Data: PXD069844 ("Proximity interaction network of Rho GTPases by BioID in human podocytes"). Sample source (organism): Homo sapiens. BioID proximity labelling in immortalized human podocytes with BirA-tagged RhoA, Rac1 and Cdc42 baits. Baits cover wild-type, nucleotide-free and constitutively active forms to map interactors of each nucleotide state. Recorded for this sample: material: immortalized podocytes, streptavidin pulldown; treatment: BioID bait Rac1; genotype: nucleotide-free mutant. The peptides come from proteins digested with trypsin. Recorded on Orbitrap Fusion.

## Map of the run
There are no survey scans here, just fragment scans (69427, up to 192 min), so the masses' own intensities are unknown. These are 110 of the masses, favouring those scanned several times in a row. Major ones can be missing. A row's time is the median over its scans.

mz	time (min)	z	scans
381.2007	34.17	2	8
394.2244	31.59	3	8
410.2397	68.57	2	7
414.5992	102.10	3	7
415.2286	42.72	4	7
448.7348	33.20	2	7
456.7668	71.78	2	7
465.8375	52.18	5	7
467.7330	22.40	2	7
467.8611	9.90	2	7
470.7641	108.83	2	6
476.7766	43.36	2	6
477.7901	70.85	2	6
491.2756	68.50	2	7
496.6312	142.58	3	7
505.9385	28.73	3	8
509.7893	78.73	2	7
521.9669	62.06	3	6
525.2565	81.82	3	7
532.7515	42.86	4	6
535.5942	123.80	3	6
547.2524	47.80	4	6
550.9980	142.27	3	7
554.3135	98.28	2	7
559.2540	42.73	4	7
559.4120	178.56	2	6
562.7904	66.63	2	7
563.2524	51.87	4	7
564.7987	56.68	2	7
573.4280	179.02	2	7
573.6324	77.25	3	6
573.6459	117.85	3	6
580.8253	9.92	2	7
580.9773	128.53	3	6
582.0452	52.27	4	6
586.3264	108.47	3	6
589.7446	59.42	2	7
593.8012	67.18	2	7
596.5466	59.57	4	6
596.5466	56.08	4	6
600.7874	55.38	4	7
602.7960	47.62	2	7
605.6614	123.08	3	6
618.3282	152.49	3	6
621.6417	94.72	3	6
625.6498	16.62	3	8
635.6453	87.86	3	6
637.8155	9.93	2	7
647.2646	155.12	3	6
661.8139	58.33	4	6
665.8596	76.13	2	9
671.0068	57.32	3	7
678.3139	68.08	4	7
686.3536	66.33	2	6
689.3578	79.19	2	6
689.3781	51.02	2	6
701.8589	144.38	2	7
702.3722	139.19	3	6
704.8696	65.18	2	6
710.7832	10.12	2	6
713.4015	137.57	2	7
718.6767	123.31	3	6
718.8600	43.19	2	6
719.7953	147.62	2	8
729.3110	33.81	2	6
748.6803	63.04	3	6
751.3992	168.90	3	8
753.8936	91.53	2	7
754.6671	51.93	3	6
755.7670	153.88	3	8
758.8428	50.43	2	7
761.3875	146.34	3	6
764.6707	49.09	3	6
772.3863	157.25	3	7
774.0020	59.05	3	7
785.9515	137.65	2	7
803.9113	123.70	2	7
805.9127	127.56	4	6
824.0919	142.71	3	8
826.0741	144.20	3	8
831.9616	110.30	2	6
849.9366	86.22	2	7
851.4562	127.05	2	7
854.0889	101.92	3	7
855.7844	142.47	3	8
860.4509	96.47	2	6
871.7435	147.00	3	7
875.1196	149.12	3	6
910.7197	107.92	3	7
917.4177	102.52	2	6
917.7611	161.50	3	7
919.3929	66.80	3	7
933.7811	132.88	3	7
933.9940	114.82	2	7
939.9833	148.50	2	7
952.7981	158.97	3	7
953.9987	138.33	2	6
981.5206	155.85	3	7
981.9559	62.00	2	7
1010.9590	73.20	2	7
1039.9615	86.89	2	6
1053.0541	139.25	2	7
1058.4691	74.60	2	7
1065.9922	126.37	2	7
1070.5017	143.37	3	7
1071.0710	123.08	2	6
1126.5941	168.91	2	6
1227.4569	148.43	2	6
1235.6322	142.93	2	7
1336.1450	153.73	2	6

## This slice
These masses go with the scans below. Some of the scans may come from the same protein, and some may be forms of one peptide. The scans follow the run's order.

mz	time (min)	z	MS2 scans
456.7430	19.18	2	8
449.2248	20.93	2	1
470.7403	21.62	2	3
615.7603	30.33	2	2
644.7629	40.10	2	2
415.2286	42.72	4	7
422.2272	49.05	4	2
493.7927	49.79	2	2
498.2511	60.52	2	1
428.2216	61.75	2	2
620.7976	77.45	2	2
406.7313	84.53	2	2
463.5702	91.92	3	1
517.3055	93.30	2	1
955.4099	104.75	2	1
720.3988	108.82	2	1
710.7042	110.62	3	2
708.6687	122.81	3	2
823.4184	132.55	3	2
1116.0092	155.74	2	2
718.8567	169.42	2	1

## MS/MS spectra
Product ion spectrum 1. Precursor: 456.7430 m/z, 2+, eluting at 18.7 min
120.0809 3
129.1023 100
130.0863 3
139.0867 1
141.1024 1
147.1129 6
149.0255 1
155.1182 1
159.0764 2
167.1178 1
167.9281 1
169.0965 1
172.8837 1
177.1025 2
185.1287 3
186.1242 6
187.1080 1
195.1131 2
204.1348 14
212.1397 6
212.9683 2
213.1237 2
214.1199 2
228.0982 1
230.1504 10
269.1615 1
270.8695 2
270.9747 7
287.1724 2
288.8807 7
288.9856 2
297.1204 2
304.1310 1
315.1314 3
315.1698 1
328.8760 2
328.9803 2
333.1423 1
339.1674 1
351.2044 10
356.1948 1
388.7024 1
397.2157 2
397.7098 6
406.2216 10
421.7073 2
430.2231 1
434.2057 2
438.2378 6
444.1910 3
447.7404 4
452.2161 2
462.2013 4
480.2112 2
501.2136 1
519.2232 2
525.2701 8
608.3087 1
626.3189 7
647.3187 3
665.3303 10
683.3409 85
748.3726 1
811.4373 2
Fragment assignments:
147.1129  y(1)
204.1348  y(2)
351.2044  y(3)
438.2378  y(4)
525.2701  y(5)
626.3189  y(6)
683.3409  y(7)
811.4373  y(8)
406.2216  y(8)++
230.1504  b(2)
287.1724  b(3)
129.1023  y(1)-H2O
130.0863  y(1)-NH3
186.1242  y(2)-H2O
187.1080  y(2)-NH3
608.3087  y(6)-H2O
665.3303  y(7)-H2O
397.2157  y(8)-H2O++
397.7098  y(8)-NH3++
212.1397  b(2)-H2O
213.1237  b(2)-NH3
269.1615  b(3)-H2O
748.3726  b(8)-H2O
447.7404  p-H2O++
159.0764  internal GT
333.1423  internal GTSS
120.0809  immonium F
Best match: TKGTSSFGK, 99%
Protein: Large ribosomal subunit protein eL37 (RPL37, P61927)

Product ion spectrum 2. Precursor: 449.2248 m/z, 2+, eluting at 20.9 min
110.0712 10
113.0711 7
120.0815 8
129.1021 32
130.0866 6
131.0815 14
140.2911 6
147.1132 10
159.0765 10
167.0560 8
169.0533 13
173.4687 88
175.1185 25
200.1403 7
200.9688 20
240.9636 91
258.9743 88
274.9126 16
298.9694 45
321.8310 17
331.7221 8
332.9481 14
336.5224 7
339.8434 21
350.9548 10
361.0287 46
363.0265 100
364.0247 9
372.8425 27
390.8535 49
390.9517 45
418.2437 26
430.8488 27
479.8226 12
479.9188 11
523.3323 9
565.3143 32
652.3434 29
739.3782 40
Fragment assignments:
175.1185  y(1)
418.2437  y(3)
565.3143  y(4)
652.3434  y(5)
739.3782  y(6)
159.0765  b(2)
131.0815  a(2)
120.0815  immonium F
Best match: GTSSFGK[Carboxymethyl]R, 75%; alternatively something else, 25%
Protein: Large ribosomal subunit protein eL37 (RPL37, P61927), if the peptide is right

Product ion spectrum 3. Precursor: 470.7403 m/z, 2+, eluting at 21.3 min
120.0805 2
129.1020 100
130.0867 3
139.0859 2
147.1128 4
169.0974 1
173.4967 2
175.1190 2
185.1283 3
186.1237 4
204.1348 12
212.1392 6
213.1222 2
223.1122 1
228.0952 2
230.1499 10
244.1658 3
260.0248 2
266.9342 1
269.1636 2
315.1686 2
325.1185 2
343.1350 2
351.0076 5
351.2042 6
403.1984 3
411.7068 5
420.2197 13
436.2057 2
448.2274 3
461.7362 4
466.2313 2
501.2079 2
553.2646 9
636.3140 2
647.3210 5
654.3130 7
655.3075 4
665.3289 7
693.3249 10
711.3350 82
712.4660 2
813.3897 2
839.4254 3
Against scan 1, this peptide measures about 27.99 Da heavier. The peaks in common include scan 1's b(2), y(1), y(2) and y(3). Moved by the same mass: scan 1's y(4) to 466.2313, y(5) to 553.2646, y(6) to 654.3130, y(7) to 711.3350, y(8) to 839.4254.
Fragment assignments:
147.1128  y(1)
204.1348  y(2)
351.2042  y(3)
466.2313  y(4)
553.2646  y(5)
654.3130  y(6)
711.3350  y(7)
839.4254  y(8)
420.2197  y(8)++
230.1499  b(2)
129.1020  y(1)-H2O
130.0867  y(1)-NH3
186.1237  y(2)-H2O
448.2274  y(4)-H2O
693.3249  y(7)-H2O
411.7068  y(8)-NH3++
212.1392  b(2)-H2O
213.1222  b(2)-NH3
269.1636  b(3)-H2O
461.7362  p-H2O++
120.0805  immonium F
Best match: TKGTSS[Formyl]FGK, 85%; alternatively something else, 15%
Protein: Large ribosomal subunit protein eL37 (RPL37, P61927)

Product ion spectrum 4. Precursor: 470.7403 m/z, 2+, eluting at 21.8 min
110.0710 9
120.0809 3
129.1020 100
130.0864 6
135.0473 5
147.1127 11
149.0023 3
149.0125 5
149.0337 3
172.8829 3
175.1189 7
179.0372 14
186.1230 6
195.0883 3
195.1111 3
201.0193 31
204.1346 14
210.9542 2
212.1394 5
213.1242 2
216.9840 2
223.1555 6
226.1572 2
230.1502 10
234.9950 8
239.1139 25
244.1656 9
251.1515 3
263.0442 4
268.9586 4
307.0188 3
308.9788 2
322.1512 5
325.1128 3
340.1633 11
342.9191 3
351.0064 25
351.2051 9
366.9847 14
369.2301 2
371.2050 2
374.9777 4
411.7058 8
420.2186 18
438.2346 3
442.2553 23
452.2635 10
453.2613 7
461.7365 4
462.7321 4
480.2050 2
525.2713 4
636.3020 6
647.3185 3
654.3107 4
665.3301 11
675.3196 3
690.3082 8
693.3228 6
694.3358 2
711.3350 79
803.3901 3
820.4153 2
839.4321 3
The same precursor as scan 3. A modification may sit on another residue here, which would move the fragments between the two sites. The peaks in common include that scan's b(2), y(1), y(2), y(3), y(6), y(7), y(8) and y(8)++.
Fragment assignments:
147.1127  y(1)
204.1346  y(2)
351.2051  y(3)
438.2346  y(4)
525.2713  y(5)
654.3107  y(6)
711.3350  y(7)
839.4321  y(8)
420.2186  y(8)++
230.1502  b(2)
129.1020  y(1)-H2O
130.0864  y(1)-NH3
186.1230  y(2)-H2O
636.3020  y(6)-H2O
693.3228  y(7)-H2O
411.7058  y(8)-NH3++
212.1394  b(2)-H2O
213.1242  b(2)-NH3
461.7365  p-H2O++
120.0809  immonium F
Best match: TKGT[Formyl]SSFGK, 65%; alternatively TKGTS[Formyl]SFGK, 20%
The peaks do not settle the modification site.
Protein: Large ribosomal subunit protein eL37 (RPL37, P61927)

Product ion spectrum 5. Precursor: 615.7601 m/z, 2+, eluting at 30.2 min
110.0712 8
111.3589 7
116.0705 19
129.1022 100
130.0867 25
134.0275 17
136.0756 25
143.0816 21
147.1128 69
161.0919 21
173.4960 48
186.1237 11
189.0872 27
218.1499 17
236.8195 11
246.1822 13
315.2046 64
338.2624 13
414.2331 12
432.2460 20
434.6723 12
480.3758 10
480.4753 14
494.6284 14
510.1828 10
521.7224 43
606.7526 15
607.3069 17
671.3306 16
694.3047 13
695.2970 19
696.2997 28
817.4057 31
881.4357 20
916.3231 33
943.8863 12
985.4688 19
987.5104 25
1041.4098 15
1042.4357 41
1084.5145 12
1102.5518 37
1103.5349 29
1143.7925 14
Fragment assignments:
147.1128  y(1)
218.1499  y(2)
315.2046  y(3)
696.2997  y(6)
1042.4357  y(9)
521.7224  y(9)++
189.0872  b(2)
916.3231  b(8)
129.1022  y(1)-H2O
130.0867  y(1)-NH3
161.0919  a(2)
606.7526  p-H2O++
186.1237  internal GK
136.0756  immonium Y
Best match: STC[Carboxymethyl]GKC[Carboxymethyl]GYPAK, 99%
Protein: Large ribosomal subunit protein eL37 (RPL37, P61927)

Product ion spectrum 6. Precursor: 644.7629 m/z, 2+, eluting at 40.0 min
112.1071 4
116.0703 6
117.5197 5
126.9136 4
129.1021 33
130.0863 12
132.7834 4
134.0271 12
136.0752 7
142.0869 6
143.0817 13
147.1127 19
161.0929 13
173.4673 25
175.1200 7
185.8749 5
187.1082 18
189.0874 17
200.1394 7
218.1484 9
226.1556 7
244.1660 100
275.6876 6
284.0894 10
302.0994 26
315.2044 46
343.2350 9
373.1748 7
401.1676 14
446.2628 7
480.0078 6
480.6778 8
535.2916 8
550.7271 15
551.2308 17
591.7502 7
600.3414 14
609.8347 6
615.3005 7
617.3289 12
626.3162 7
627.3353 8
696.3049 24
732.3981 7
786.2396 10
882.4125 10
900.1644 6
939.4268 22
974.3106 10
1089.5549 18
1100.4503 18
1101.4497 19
Against scan 5, this peptide measures about 58.01 Da heavier. Recurring here: that scan's b(2), y(1), y(2), y(3) and y(6). Shifted by that mass, divided by the ion's charge: scan 5's b(8) to 974.3106, y(9) to 1100.4503, y(9)++ to 550.7271.
Fragment assignments:
147.1127  y(1)
218.1484  y(2)
315.2044  y(3)
535.2916  y(5)
696.3049  y(6)
882.4125  y(7)
939.4268  y(8)
1100.4503  y(9)
550.7271  y(9)++
189.0874  b(2)
974.3106  b(8)
129.1021  y(1)-H2O
130.0863  y(1)-NH3
200.1394  y(2)-H2O
161.0929  a(2)
136.0752  immonium Y
551.2308  y(9)++ isotope
1101.4497  y(9) isotope
Best match: STC[Carboxymethyl]GK[Carboxymethyl]C[Carboxymethyl]GYPAK, 75%; alternatively something else, 25%
Protein: Large ribosomal subunit protein eL37 (RPL37, P61927), if the peptide is right

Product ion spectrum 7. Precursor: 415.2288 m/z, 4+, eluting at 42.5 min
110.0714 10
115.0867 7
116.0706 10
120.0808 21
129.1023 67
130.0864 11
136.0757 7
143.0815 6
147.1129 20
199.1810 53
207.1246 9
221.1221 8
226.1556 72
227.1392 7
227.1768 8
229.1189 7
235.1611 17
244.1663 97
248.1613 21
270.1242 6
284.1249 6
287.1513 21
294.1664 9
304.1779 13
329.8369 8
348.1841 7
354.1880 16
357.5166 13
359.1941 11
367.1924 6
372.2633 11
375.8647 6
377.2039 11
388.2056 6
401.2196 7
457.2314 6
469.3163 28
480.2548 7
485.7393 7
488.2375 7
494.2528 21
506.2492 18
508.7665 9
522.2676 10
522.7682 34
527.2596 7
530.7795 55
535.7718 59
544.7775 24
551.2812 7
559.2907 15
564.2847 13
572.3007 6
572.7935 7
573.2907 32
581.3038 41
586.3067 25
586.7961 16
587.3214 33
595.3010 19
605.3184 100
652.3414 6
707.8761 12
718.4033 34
Fragment assignments:
147.1129  y(1)
244.1663  y(2)
372.2633  y(3)
469.3163  y(4)
235.1611  y(4)++
304.1779  b(2)
221.1221  b(3)++
401.2196  b(6)++
494.2528  b(8)++
329.8369  b(8)+++
544.7775  b(9)++
595.3010  b(10)++
707.8761  b(12)++
129.1023  y(1)-H2O
130.0864  y(1)-NH3
226.1556  y(2)-H2O
227.1392  y(2)-NH3
287.1513  b(2)-NH3
480.2548  b(4)-H2O
457.2314  b(7)-NH3++
485.7393  b(8)-NH3++
535.7718  b(9)-H2O++
110.0714  immonium H
120.0808  immonium F
Best match: FRHGFREGTTPKPK, 99%
Protein: Large ribosomal subunit protein eL37 (RPL37, P61927)

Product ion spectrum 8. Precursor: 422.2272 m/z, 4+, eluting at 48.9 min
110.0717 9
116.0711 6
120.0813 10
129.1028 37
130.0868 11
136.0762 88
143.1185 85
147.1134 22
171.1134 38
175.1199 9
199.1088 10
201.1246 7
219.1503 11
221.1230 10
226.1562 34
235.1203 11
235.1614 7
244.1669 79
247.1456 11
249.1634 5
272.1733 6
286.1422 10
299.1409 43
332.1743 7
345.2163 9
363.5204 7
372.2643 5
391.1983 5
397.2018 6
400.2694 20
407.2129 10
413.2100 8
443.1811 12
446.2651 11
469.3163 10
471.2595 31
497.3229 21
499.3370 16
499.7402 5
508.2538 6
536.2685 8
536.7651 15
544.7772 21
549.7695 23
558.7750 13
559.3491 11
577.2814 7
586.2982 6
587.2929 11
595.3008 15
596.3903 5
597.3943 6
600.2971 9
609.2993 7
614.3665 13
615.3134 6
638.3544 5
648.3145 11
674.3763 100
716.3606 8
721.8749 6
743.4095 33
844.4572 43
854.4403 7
Compared with scan 7, the neutral mass is about 27.99 Da heavier. Shared peaks include that scan's y(1), y(2), y(3), y(4) and y(4)++. Shifted by that mass, divided by the ion's charge: that scan's b(2) to 332.1743, b(3)++ to 235.1203, b(8)++ to 508.2538, b(9)++ to 558.7750, b(10)++ to 609.2993.
Fragment assignments:
147.1134  y(1)
244.1669  y(2)
372.2643  y(3)
469.3163  y(4)
235.1614  y(4)++
332.1743  b(2)
235.1203  b(3)++
508.2538  b(8)++
558.7750  b(9)++
609.2993  b(10)++
721.8749  b(12)++
129.1028  y(1)-H2O
130.0868  y(1)-NH3
226.1562  y(2)-H2O
499.7402  b(8)-NH3++
549.7695  b(9)-H2O++
600.2971  b(10)-H2O++
110.0717  immonium H
120.0813  immonium F
Best match: [Formyl]-FRHGFREGTTPKPK, 65%; alternatively something else, 35%
Protein: Large ribosomal subunit protein eL37 (RPL37, P61927), if the peptide is right

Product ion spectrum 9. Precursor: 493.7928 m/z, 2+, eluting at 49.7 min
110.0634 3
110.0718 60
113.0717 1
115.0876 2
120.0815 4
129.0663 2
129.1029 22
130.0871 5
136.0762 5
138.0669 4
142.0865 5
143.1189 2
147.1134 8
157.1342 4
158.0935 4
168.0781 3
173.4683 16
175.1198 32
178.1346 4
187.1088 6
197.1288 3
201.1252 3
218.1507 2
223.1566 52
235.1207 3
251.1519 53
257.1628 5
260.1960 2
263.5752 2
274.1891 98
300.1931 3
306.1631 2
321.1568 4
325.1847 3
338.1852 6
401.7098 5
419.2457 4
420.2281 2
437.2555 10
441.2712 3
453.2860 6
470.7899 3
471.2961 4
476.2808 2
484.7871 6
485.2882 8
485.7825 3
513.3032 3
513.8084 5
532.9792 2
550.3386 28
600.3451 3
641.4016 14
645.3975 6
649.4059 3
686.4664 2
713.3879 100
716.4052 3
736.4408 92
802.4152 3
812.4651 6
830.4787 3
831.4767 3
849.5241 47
Fragment assignments:
175.1198  y(1)
338.1852  y(2)
736.4408  y(5)
849.5241  y(6)
251.1519  b(2)
437.2555  b(3)
550.3386  b(4)
649.4059  b(5)
812.4651  b(6)
158.0935  y(1)-NH3
321.1568  y(2)-NH3
419.2457  b(3)-H2O
420.2281  b(3)-NH3
223.1566  a(2)
484.7871  p-H2O++
485.2882  p-NH3++
300.1931  internal LK[Carboxymethyl]
110.0718  immonium H
136.0762  immonium Y
Best match: HLK[Carboxymethyl]IVYR, 75%; alternatively something else, 25%
Protein: Large ribosomal subunit protein eL37 (RPL37, P61927), if the peptide is right

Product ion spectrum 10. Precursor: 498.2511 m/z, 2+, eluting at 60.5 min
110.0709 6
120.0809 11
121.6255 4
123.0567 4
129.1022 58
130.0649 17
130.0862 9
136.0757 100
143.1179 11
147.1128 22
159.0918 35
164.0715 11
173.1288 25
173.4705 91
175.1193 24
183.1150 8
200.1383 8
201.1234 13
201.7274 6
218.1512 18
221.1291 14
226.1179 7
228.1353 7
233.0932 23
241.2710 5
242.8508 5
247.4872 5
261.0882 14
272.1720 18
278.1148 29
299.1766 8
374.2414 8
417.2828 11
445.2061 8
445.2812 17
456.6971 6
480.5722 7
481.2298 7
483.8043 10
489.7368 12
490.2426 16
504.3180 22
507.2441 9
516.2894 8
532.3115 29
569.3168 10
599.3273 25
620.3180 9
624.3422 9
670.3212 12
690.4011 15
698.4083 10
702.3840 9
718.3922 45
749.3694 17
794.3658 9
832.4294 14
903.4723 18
Fragment assignments:
147.1128  y(1)
218.1512  y(2)
374.2414  y(3)
445.2812  y(4)
532.3115  y(5)
718.3922  y(6)
832.4294  y(7)
278.1148  b(2)
129.1022  y(1)-H2O
130.0862  y(1)-NH3
200.1383  y(2)-H2O
201.1234  y(2)-NH3
261.0882  b(2)-NH3
489.7368  p-NH3++
136.0757  immonium Y
159.0918  immonium W
Best match: YNWSAK[Formyl]AK, 65%; alternatively YNWS[Formyl]AKAK, 25%
The peaks do not settle the modification site.
Protein: Large ribosomal subunit protein eL37 (RPL37, P61927)

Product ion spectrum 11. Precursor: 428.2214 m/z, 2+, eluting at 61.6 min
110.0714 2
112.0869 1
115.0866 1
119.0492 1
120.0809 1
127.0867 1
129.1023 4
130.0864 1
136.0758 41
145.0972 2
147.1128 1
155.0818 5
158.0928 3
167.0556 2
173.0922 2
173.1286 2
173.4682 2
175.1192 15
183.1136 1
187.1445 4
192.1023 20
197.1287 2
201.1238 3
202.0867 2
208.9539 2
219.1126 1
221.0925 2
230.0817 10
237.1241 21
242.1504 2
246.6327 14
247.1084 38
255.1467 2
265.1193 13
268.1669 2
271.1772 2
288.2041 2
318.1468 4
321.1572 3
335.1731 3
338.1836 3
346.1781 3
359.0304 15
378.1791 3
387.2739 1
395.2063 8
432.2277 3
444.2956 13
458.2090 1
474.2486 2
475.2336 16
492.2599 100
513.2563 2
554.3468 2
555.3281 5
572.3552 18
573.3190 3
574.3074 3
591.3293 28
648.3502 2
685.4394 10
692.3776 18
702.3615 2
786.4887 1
Fragment assignments:
175.1192  y(1)
338.1836  y(2)
395.2063  y(3)
492.2599  y(4)
246.6327  y(4)++
591.3293  y(5)
692.3776  y(6)
265.1193  b(2)
158.0928  y(1)-NH3
321.1572  y(2)-NH3
378.1791  y(3)-NH3
474.2486  y(4)-H2O
475.2336  y(4)-NH3
574.3074  y(5)-NH3
247.1084  b(2)-H2O
346.1781  b(3)-H2O
237.1241  a(2)
127.0867  internal PG-CO
155.0818  internal PG
173.1286  internal TV-CO
183.1136  internal TV-H2O
197.1287  internal VP
201.1238  internal TV
221.0925  internal GY
318.1468  internal PGY
112.0869  immonium R-NH3
136.0758  immonium Y
Best match: YTVPGYR, 99%
Protein: Guanine nucleotide-binding protein-like 3 (GNL3, Q9BVP2)

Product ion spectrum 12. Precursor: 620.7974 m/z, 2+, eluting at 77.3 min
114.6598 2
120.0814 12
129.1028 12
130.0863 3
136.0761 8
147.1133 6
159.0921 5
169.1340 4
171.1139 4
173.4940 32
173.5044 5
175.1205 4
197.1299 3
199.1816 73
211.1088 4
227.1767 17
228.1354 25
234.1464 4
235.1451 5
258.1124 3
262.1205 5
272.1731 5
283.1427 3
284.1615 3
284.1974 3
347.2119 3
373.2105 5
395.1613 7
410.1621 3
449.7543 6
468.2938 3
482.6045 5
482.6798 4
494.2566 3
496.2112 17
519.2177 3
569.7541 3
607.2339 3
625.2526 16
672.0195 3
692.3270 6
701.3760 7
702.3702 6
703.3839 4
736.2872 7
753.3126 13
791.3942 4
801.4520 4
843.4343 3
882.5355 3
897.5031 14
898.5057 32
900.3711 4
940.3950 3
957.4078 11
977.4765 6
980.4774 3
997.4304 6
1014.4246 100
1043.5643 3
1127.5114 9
Fragment assignments:
147.1133  y(1)
234.1464  y(2)
395.1613  y(3)
496.2112  y(4)
625.2526  y(5)
753.3126  y(6)
957.4078  y(8)
1014.4246  y(9)
1127.5114  y(10)
227.1767  b(2)
284.1974  b(3)
129.1028  y(1)-H2O
130.0863  y(1)-NH3
736.2872  y(6)-NH3
199.1816  a(2)
171.1139  internal LG
228.1354  internal LGG
262.1205  internal GGF
120.0814  immonium F
Best match: LLGGFQETC[Carboxymethyl]SK, 99%
Protein: Guanine nucleotide-binding protein-like 3 (GNL3, Q9BVP2)

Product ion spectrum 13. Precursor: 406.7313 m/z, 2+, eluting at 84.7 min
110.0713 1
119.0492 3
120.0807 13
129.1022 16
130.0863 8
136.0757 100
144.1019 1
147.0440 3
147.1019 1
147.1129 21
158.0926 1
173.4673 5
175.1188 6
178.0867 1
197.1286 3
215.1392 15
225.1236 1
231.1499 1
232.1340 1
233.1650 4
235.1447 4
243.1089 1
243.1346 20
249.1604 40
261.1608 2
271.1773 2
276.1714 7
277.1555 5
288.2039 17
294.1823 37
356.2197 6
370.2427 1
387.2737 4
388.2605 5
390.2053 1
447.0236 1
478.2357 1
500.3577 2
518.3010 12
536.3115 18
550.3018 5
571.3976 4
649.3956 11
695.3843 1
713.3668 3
Fragment assignments: none
Best match: no confident match

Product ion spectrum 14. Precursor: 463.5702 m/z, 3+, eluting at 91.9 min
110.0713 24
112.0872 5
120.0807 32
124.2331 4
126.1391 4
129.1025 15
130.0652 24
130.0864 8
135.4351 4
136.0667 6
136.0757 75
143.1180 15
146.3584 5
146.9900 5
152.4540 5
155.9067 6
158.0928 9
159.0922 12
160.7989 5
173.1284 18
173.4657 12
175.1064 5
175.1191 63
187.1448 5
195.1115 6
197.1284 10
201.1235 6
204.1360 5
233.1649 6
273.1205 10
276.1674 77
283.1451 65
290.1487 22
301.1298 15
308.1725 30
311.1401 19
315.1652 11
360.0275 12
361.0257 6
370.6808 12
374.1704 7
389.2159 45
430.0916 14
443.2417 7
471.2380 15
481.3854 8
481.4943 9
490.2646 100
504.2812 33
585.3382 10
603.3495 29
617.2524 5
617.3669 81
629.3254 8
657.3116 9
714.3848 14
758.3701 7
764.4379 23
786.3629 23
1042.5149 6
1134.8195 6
Fragment assignments:
175.1191  y(1)
290.1487  y(2)
389.2159  y(3)
195.1115  y(3)++
490.2646  y(4)
603.3495  y(5)
308.1725  b(3)
471.2380  b(4)
657.3116  b(5)
786.3629  b(6)
158.0928  y(1)-NH3
273.1205  y(2)-NH3
585.3382  y(5)-H2O
714.3848  y(6)-H2O
143.1180  a(2)
443.2417  a(4)
629.3254  a(5)
758.3701  a(6)
173.1284  internal TV-CO
201.1235  internal TV
301.1298  internal HY
110.0713  immonium H
112.0872  immonium R-NH3
136.0757  immonium Y
159.0922  immonium W
Best match: GIHYWELTVDR, 99%
Protein: E3 ubiquitin-protein ligase TRIM9 (TRIM9, Q9C026)

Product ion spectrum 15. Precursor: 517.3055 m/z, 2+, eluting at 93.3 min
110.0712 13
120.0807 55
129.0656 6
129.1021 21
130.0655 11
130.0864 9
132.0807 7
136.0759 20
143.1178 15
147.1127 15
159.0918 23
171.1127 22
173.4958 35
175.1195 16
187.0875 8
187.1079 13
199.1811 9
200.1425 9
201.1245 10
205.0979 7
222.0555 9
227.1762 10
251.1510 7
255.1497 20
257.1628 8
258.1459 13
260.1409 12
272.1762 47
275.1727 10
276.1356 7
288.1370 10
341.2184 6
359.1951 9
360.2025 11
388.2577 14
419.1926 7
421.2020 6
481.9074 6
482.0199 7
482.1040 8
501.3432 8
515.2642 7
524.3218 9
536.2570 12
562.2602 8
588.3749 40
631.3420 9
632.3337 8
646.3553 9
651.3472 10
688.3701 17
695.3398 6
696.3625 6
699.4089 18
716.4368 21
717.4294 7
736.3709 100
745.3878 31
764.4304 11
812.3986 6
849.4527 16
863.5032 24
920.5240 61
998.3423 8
Fragment assignments:
147.1127  y(1)
275.1727  y(2)
388.2577  y(3)
501.3432  y(4)
588.3749  y(5)
716.4368  y(6)
863.5032  y(7)
920.5240  y(8)
171.1127  b(2)
646.3553  b(6)
129.1021  y(1)-H2O
130.0864  y(1)-NH3
257.1628  y(2)-H2O
258.1459  y(2)-NH3
699.4089  y(6)-NH3
515.2642  b(5)-H2O
143.1178  a(2)
120.0807  immonium F
Best match: IGFQSLIQK, 99%
Protein: Myotubularin-related protein 12 (MTMR12, Q9C0I1)

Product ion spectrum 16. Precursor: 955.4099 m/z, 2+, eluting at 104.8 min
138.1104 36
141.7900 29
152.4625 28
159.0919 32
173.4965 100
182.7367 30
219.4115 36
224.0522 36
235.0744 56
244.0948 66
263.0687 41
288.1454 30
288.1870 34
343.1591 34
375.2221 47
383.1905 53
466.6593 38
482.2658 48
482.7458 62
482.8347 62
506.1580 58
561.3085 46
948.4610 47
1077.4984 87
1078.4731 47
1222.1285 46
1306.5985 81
Fragment assignments:
375.2221  y(3)
561.3085  y(4)
948.4610  y(8)
1077.4984  y(9)
263.0687  b(2)
506.1580  b(4)
235.0744  a(2)
159.0919  immonium W
Best match: TC[Carboxymethyl]NEVDLENSADWEVK, 90%
Protein: Rho GTPase-activating protein 10 (ARHGAP10, A1A4S6)

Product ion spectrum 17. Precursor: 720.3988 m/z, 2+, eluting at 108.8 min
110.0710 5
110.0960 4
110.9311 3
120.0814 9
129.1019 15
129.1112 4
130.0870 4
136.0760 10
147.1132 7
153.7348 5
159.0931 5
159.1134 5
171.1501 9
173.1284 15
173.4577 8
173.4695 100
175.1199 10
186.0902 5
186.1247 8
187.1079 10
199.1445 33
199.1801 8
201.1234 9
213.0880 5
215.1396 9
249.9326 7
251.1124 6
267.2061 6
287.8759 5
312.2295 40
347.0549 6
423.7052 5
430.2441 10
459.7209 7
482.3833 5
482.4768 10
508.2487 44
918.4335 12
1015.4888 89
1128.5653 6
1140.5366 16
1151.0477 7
Fragment assignments:
175.1199  y(1)
430.2441  y(4)
918.4335  y(8)
459.7209  y(8)++
1015.4888  y(9)
508.2487  y(9)++
1128.5653  y(10)
199.1445  b(2)
312.2295  b(3)
171.1501  a(2)
120.0814  immonium F
Best match: VVIIPPFEDGTPR, 99%
Protein: Signal-induced proliferation-associated 1-like protein 3 (SIPA1L3, O60292)

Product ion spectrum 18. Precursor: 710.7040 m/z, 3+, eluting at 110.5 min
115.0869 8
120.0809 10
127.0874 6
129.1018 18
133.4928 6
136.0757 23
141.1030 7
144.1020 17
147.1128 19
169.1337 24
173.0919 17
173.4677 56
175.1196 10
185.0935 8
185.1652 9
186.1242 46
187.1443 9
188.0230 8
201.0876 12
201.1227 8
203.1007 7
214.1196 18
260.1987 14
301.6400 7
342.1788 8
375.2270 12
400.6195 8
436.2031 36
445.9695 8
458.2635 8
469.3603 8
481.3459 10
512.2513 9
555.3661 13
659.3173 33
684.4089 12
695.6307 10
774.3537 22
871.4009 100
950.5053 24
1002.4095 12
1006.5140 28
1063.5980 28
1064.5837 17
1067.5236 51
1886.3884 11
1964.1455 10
Fragment assignments:
175.1196  y(1)
512.2513  y(4)
659.3173  y(5)
774.3537  y(6)
871.4009  y(7)
436.2031  y(7)++
1067.5236  y(9)
214.1196  b(2)
342.1788  b(3)
950.5053  b(9)
1063.5980  b(10)
186.1242  a(2)
201.1227  internal VT
120.0809  immonium F
136.0757  immonium Y
Best match: NVQVTLHTGLPVPDFYSSR, 99%
Protein: E3 ubiquitin-protein ligase TRIM9 (TRIM9, Q9C026)

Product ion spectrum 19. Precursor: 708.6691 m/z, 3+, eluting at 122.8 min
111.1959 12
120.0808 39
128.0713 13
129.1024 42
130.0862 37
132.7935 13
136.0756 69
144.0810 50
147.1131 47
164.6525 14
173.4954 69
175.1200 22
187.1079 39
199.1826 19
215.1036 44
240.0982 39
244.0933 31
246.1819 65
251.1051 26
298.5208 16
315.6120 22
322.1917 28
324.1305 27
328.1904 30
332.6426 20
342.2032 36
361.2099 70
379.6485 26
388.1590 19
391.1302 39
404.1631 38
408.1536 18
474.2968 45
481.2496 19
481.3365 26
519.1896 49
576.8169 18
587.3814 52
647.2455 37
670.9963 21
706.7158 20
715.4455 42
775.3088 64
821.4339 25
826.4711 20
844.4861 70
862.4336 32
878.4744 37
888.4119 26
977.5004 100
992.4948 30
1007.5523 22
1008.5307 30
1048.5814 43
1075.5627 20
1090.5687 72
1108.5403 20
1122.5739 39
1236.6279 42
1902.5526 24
Fragment assignments:
147.1131  y(1)
246.1819  y(2)
361.2099  y(3)
474.2968  y(4)
587.3814  y(5)
715.4455  y(6)
844.4861  y(7)
1007.5523  y(8)
1122.5739  y(9)
1236.6279  y(10)
244.0933  b(2)
391.1302  b(3)
519.1896  b(4)
647.2455  b(5)
775.3088  b(6)
129.1024  y(1)-H2O
130.0862  y(1)-NH3
826.4711  y(7)-H2O
328.1904  internal LDV
342.2032  internal LLD
404.1631  internal QM[Oxidation]Q
136.0756  immonium Y
Best match: DQM[Oxidation]QQQLNDYEQLLDVK, 99%
Protein: Lamin-B1 (LMNB1, P20700)

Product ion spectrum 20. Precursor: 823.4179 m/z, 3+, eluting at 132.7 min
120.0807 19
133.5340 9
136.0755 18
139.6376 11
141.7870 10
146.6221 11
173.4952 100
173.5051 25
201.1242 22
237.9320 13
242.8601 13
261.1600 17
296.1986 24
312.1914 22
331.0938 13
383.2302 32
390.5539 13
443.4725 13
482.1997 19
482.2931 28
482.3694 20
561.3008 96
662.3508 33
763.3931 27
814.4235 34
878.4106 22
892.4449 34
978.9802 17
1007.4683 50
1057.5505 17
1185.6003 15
Fragment assignments:
561.3008  y(5)
662.3508  y(6)
763.3931  y(7)
892.4449  y(8)
1007.4683  y(9)
201.1242  b(2)
296.1986  b(3)-H2O
383.2302  b(4)-H2O
136.0755  immonium Y
Best match: LSISLPSYESLTGLDETTPTSTR, 90%
Protein: Transmembrane protein 51 (TMEM51, Q9NW97)

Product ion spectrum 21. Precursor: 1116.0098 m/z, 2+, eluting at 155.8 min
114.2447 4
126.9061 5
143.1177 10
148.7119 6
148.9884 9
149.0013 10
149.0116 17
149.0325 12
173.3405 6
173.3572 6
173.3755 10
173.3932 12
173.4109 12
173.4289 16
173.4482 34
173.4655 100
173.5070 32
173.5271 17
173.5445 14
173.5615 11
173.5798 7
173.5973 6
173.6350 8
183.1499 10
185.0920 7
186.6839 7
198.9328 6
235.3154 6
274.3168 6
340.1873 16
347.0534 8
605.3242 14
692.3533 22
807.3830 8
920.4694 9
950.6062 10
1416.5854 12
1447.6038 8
Fragment assignments:
605.3242  y(4)
692.3533  y(5)
807.3830  y(6)
920.4694  y(7)
143.1177  a(2)
Best match: GLQPLEFSDC[Carboxymethyl]YLDSPWFR, 60%; alternatively something else, 40%
Protein: Rho GTPase-activating protein 10 (ARHGAP10, A1A4S6), if the peptide is right

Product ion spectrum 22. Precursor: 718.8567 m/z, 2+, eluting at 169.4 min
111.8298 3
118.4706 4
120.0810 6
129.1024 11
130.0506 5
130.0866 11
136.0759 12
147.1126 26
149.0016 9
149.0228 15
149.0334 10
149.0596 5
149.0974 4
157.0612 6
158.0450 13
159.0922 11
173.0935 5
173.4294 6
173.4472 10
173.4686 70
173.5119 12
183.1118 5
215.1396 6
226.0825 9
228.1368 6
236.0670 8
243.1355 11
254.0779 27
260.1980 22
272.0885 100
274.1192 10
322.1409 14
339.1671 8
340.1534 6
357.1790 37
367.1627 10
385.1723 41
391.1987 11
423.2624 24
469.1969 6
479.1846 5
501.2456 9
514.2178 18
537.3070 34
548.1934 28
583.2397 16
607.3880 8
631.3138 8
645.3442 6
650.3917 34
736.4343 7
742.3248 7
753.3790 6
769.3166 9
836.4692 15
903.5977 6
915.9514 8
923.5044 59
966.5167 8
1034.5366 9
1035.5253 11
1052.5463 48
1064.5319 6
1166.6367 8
Fragment assignments:
147.1126  y(1)
260.1980  y(2)
423.2624  y(3)
537.3070  y(4)
650.3917  y(5)
836.4692  y(6)
923.5044  y(7)
1052.5463  y(8)
158.0450  b(1)
272.0885  b(2)
385.1723  b(3)
514.2178  b(4)
129.1024  y(1)-H2O
130.0866  y(1)-NH3
1034.5366  y(8)-H2O
1035.5253  y(8)-NH3
254.0779  b(2)-H2O
367.1627  b(3)-H2O
583.2397  b(5)-H2O
769.3166  b(6)-H2O
130.0506  a(1)
357.1790  a(3)
215.1396  internal LE-CO
228.1368  internal NL
243.1355  internal LE
274.1192  internal SW
391.1987  internal LNY
501.2456  internal SWLN
136.0759  immonium Y
159.0922  immonium W
Best match: [Formyl]-ENLESWLNYLK, 90%
Protein: Guanine nucleotide-binding protein-like 3 (GNL3, Q9BVP2)

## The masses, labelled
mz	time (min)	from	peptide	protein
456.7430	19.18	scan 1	TKGTSSFGK	RPL37
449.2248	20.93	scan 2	GTSSFGK[Carboxymethyl]R (uncertain)	RPL37, if the peptide is right
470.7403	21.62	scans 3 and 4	TKGTSS[Formyl]FGK	RPL37
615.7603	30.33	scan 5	STC[Carboxymethyl]GKC[Carboxymethyl]GYPAK	RPL37
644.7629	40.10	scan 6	STC[Carboxymethyl]GK[Carboxymethyl]C[Carboxymethyl]GYPAK (uncertain)	RPL37, if the peptide is right
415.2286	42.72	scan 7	FRHGFREGTTPKPK	RPL37
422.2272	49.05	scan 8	[Formyl]-FRHGFREGTTPKPK (uncertain)	RPL37, if the peptide is right
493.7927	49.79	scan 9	HLK[Carboxymethyl]IVYR (uncertain)	RPL37, if the peptide is right
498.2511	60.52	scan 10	YNWSAK[Formyl]AK (site uncertain)	RPL37
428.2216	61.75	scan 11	YTVPGYR	GNL3
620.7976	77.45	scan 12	LLGGFQETC[Carboxymethyl]SK	GNL3
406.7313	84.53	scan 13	unlabelled	-
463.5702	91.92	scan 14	GIHYWELTVDR	TRIM9
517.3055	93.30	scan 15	IGFQSLIQK	MTMR12
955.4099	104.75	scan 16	TC[Carboxymethyl]NEVDLENSADWEVK	ARHGAP10
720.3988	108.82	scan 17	VVIIPPFEDGTPR	SIPA1L3
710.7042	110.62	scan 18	NVQVTLHTGLPVPDFYSSR	TRIM9
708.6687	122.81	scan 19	DQM[Oxidation]QQQLNDYEQLLDVK	LMNB1
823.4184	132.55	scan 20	LSISLPSYESLTGLDETTPTSTR	TMEM51
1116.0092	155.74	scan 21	GLQPLEFSDC[Carboxymethyl]YLDSPWFR (uncertain)	ARHGAP10, if the peptide is right
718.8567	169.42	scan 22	[Formyl]-ENLESWLNYLK	GNL3

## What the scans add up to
- Scans 1, 3, 4, 5, 7 and 10: 4 peptides of Large ribosomal subunit protein eL37 (RPL37, P61927). These scans cover residues 2-10, 32-42, 47-54 and 74-87 of its 97 residues. Scans 2, 6, 8 and 9 may belong here too.
- Scans 11, 12 and 22: 3 peptides of Guanine nucleotide-binding protein-like 3 (GNL3, Q9BVP2). These scans cover residues 186-196, 243-253 and 353-359 of its 549 residues.
- Scans 14 and 18: 2 peptides of E3 ubiquitin-protein ligase TRIM9 (TRIM9, Q9C026). These scans cover residues 577-587 and 688-706 of its 710 residues.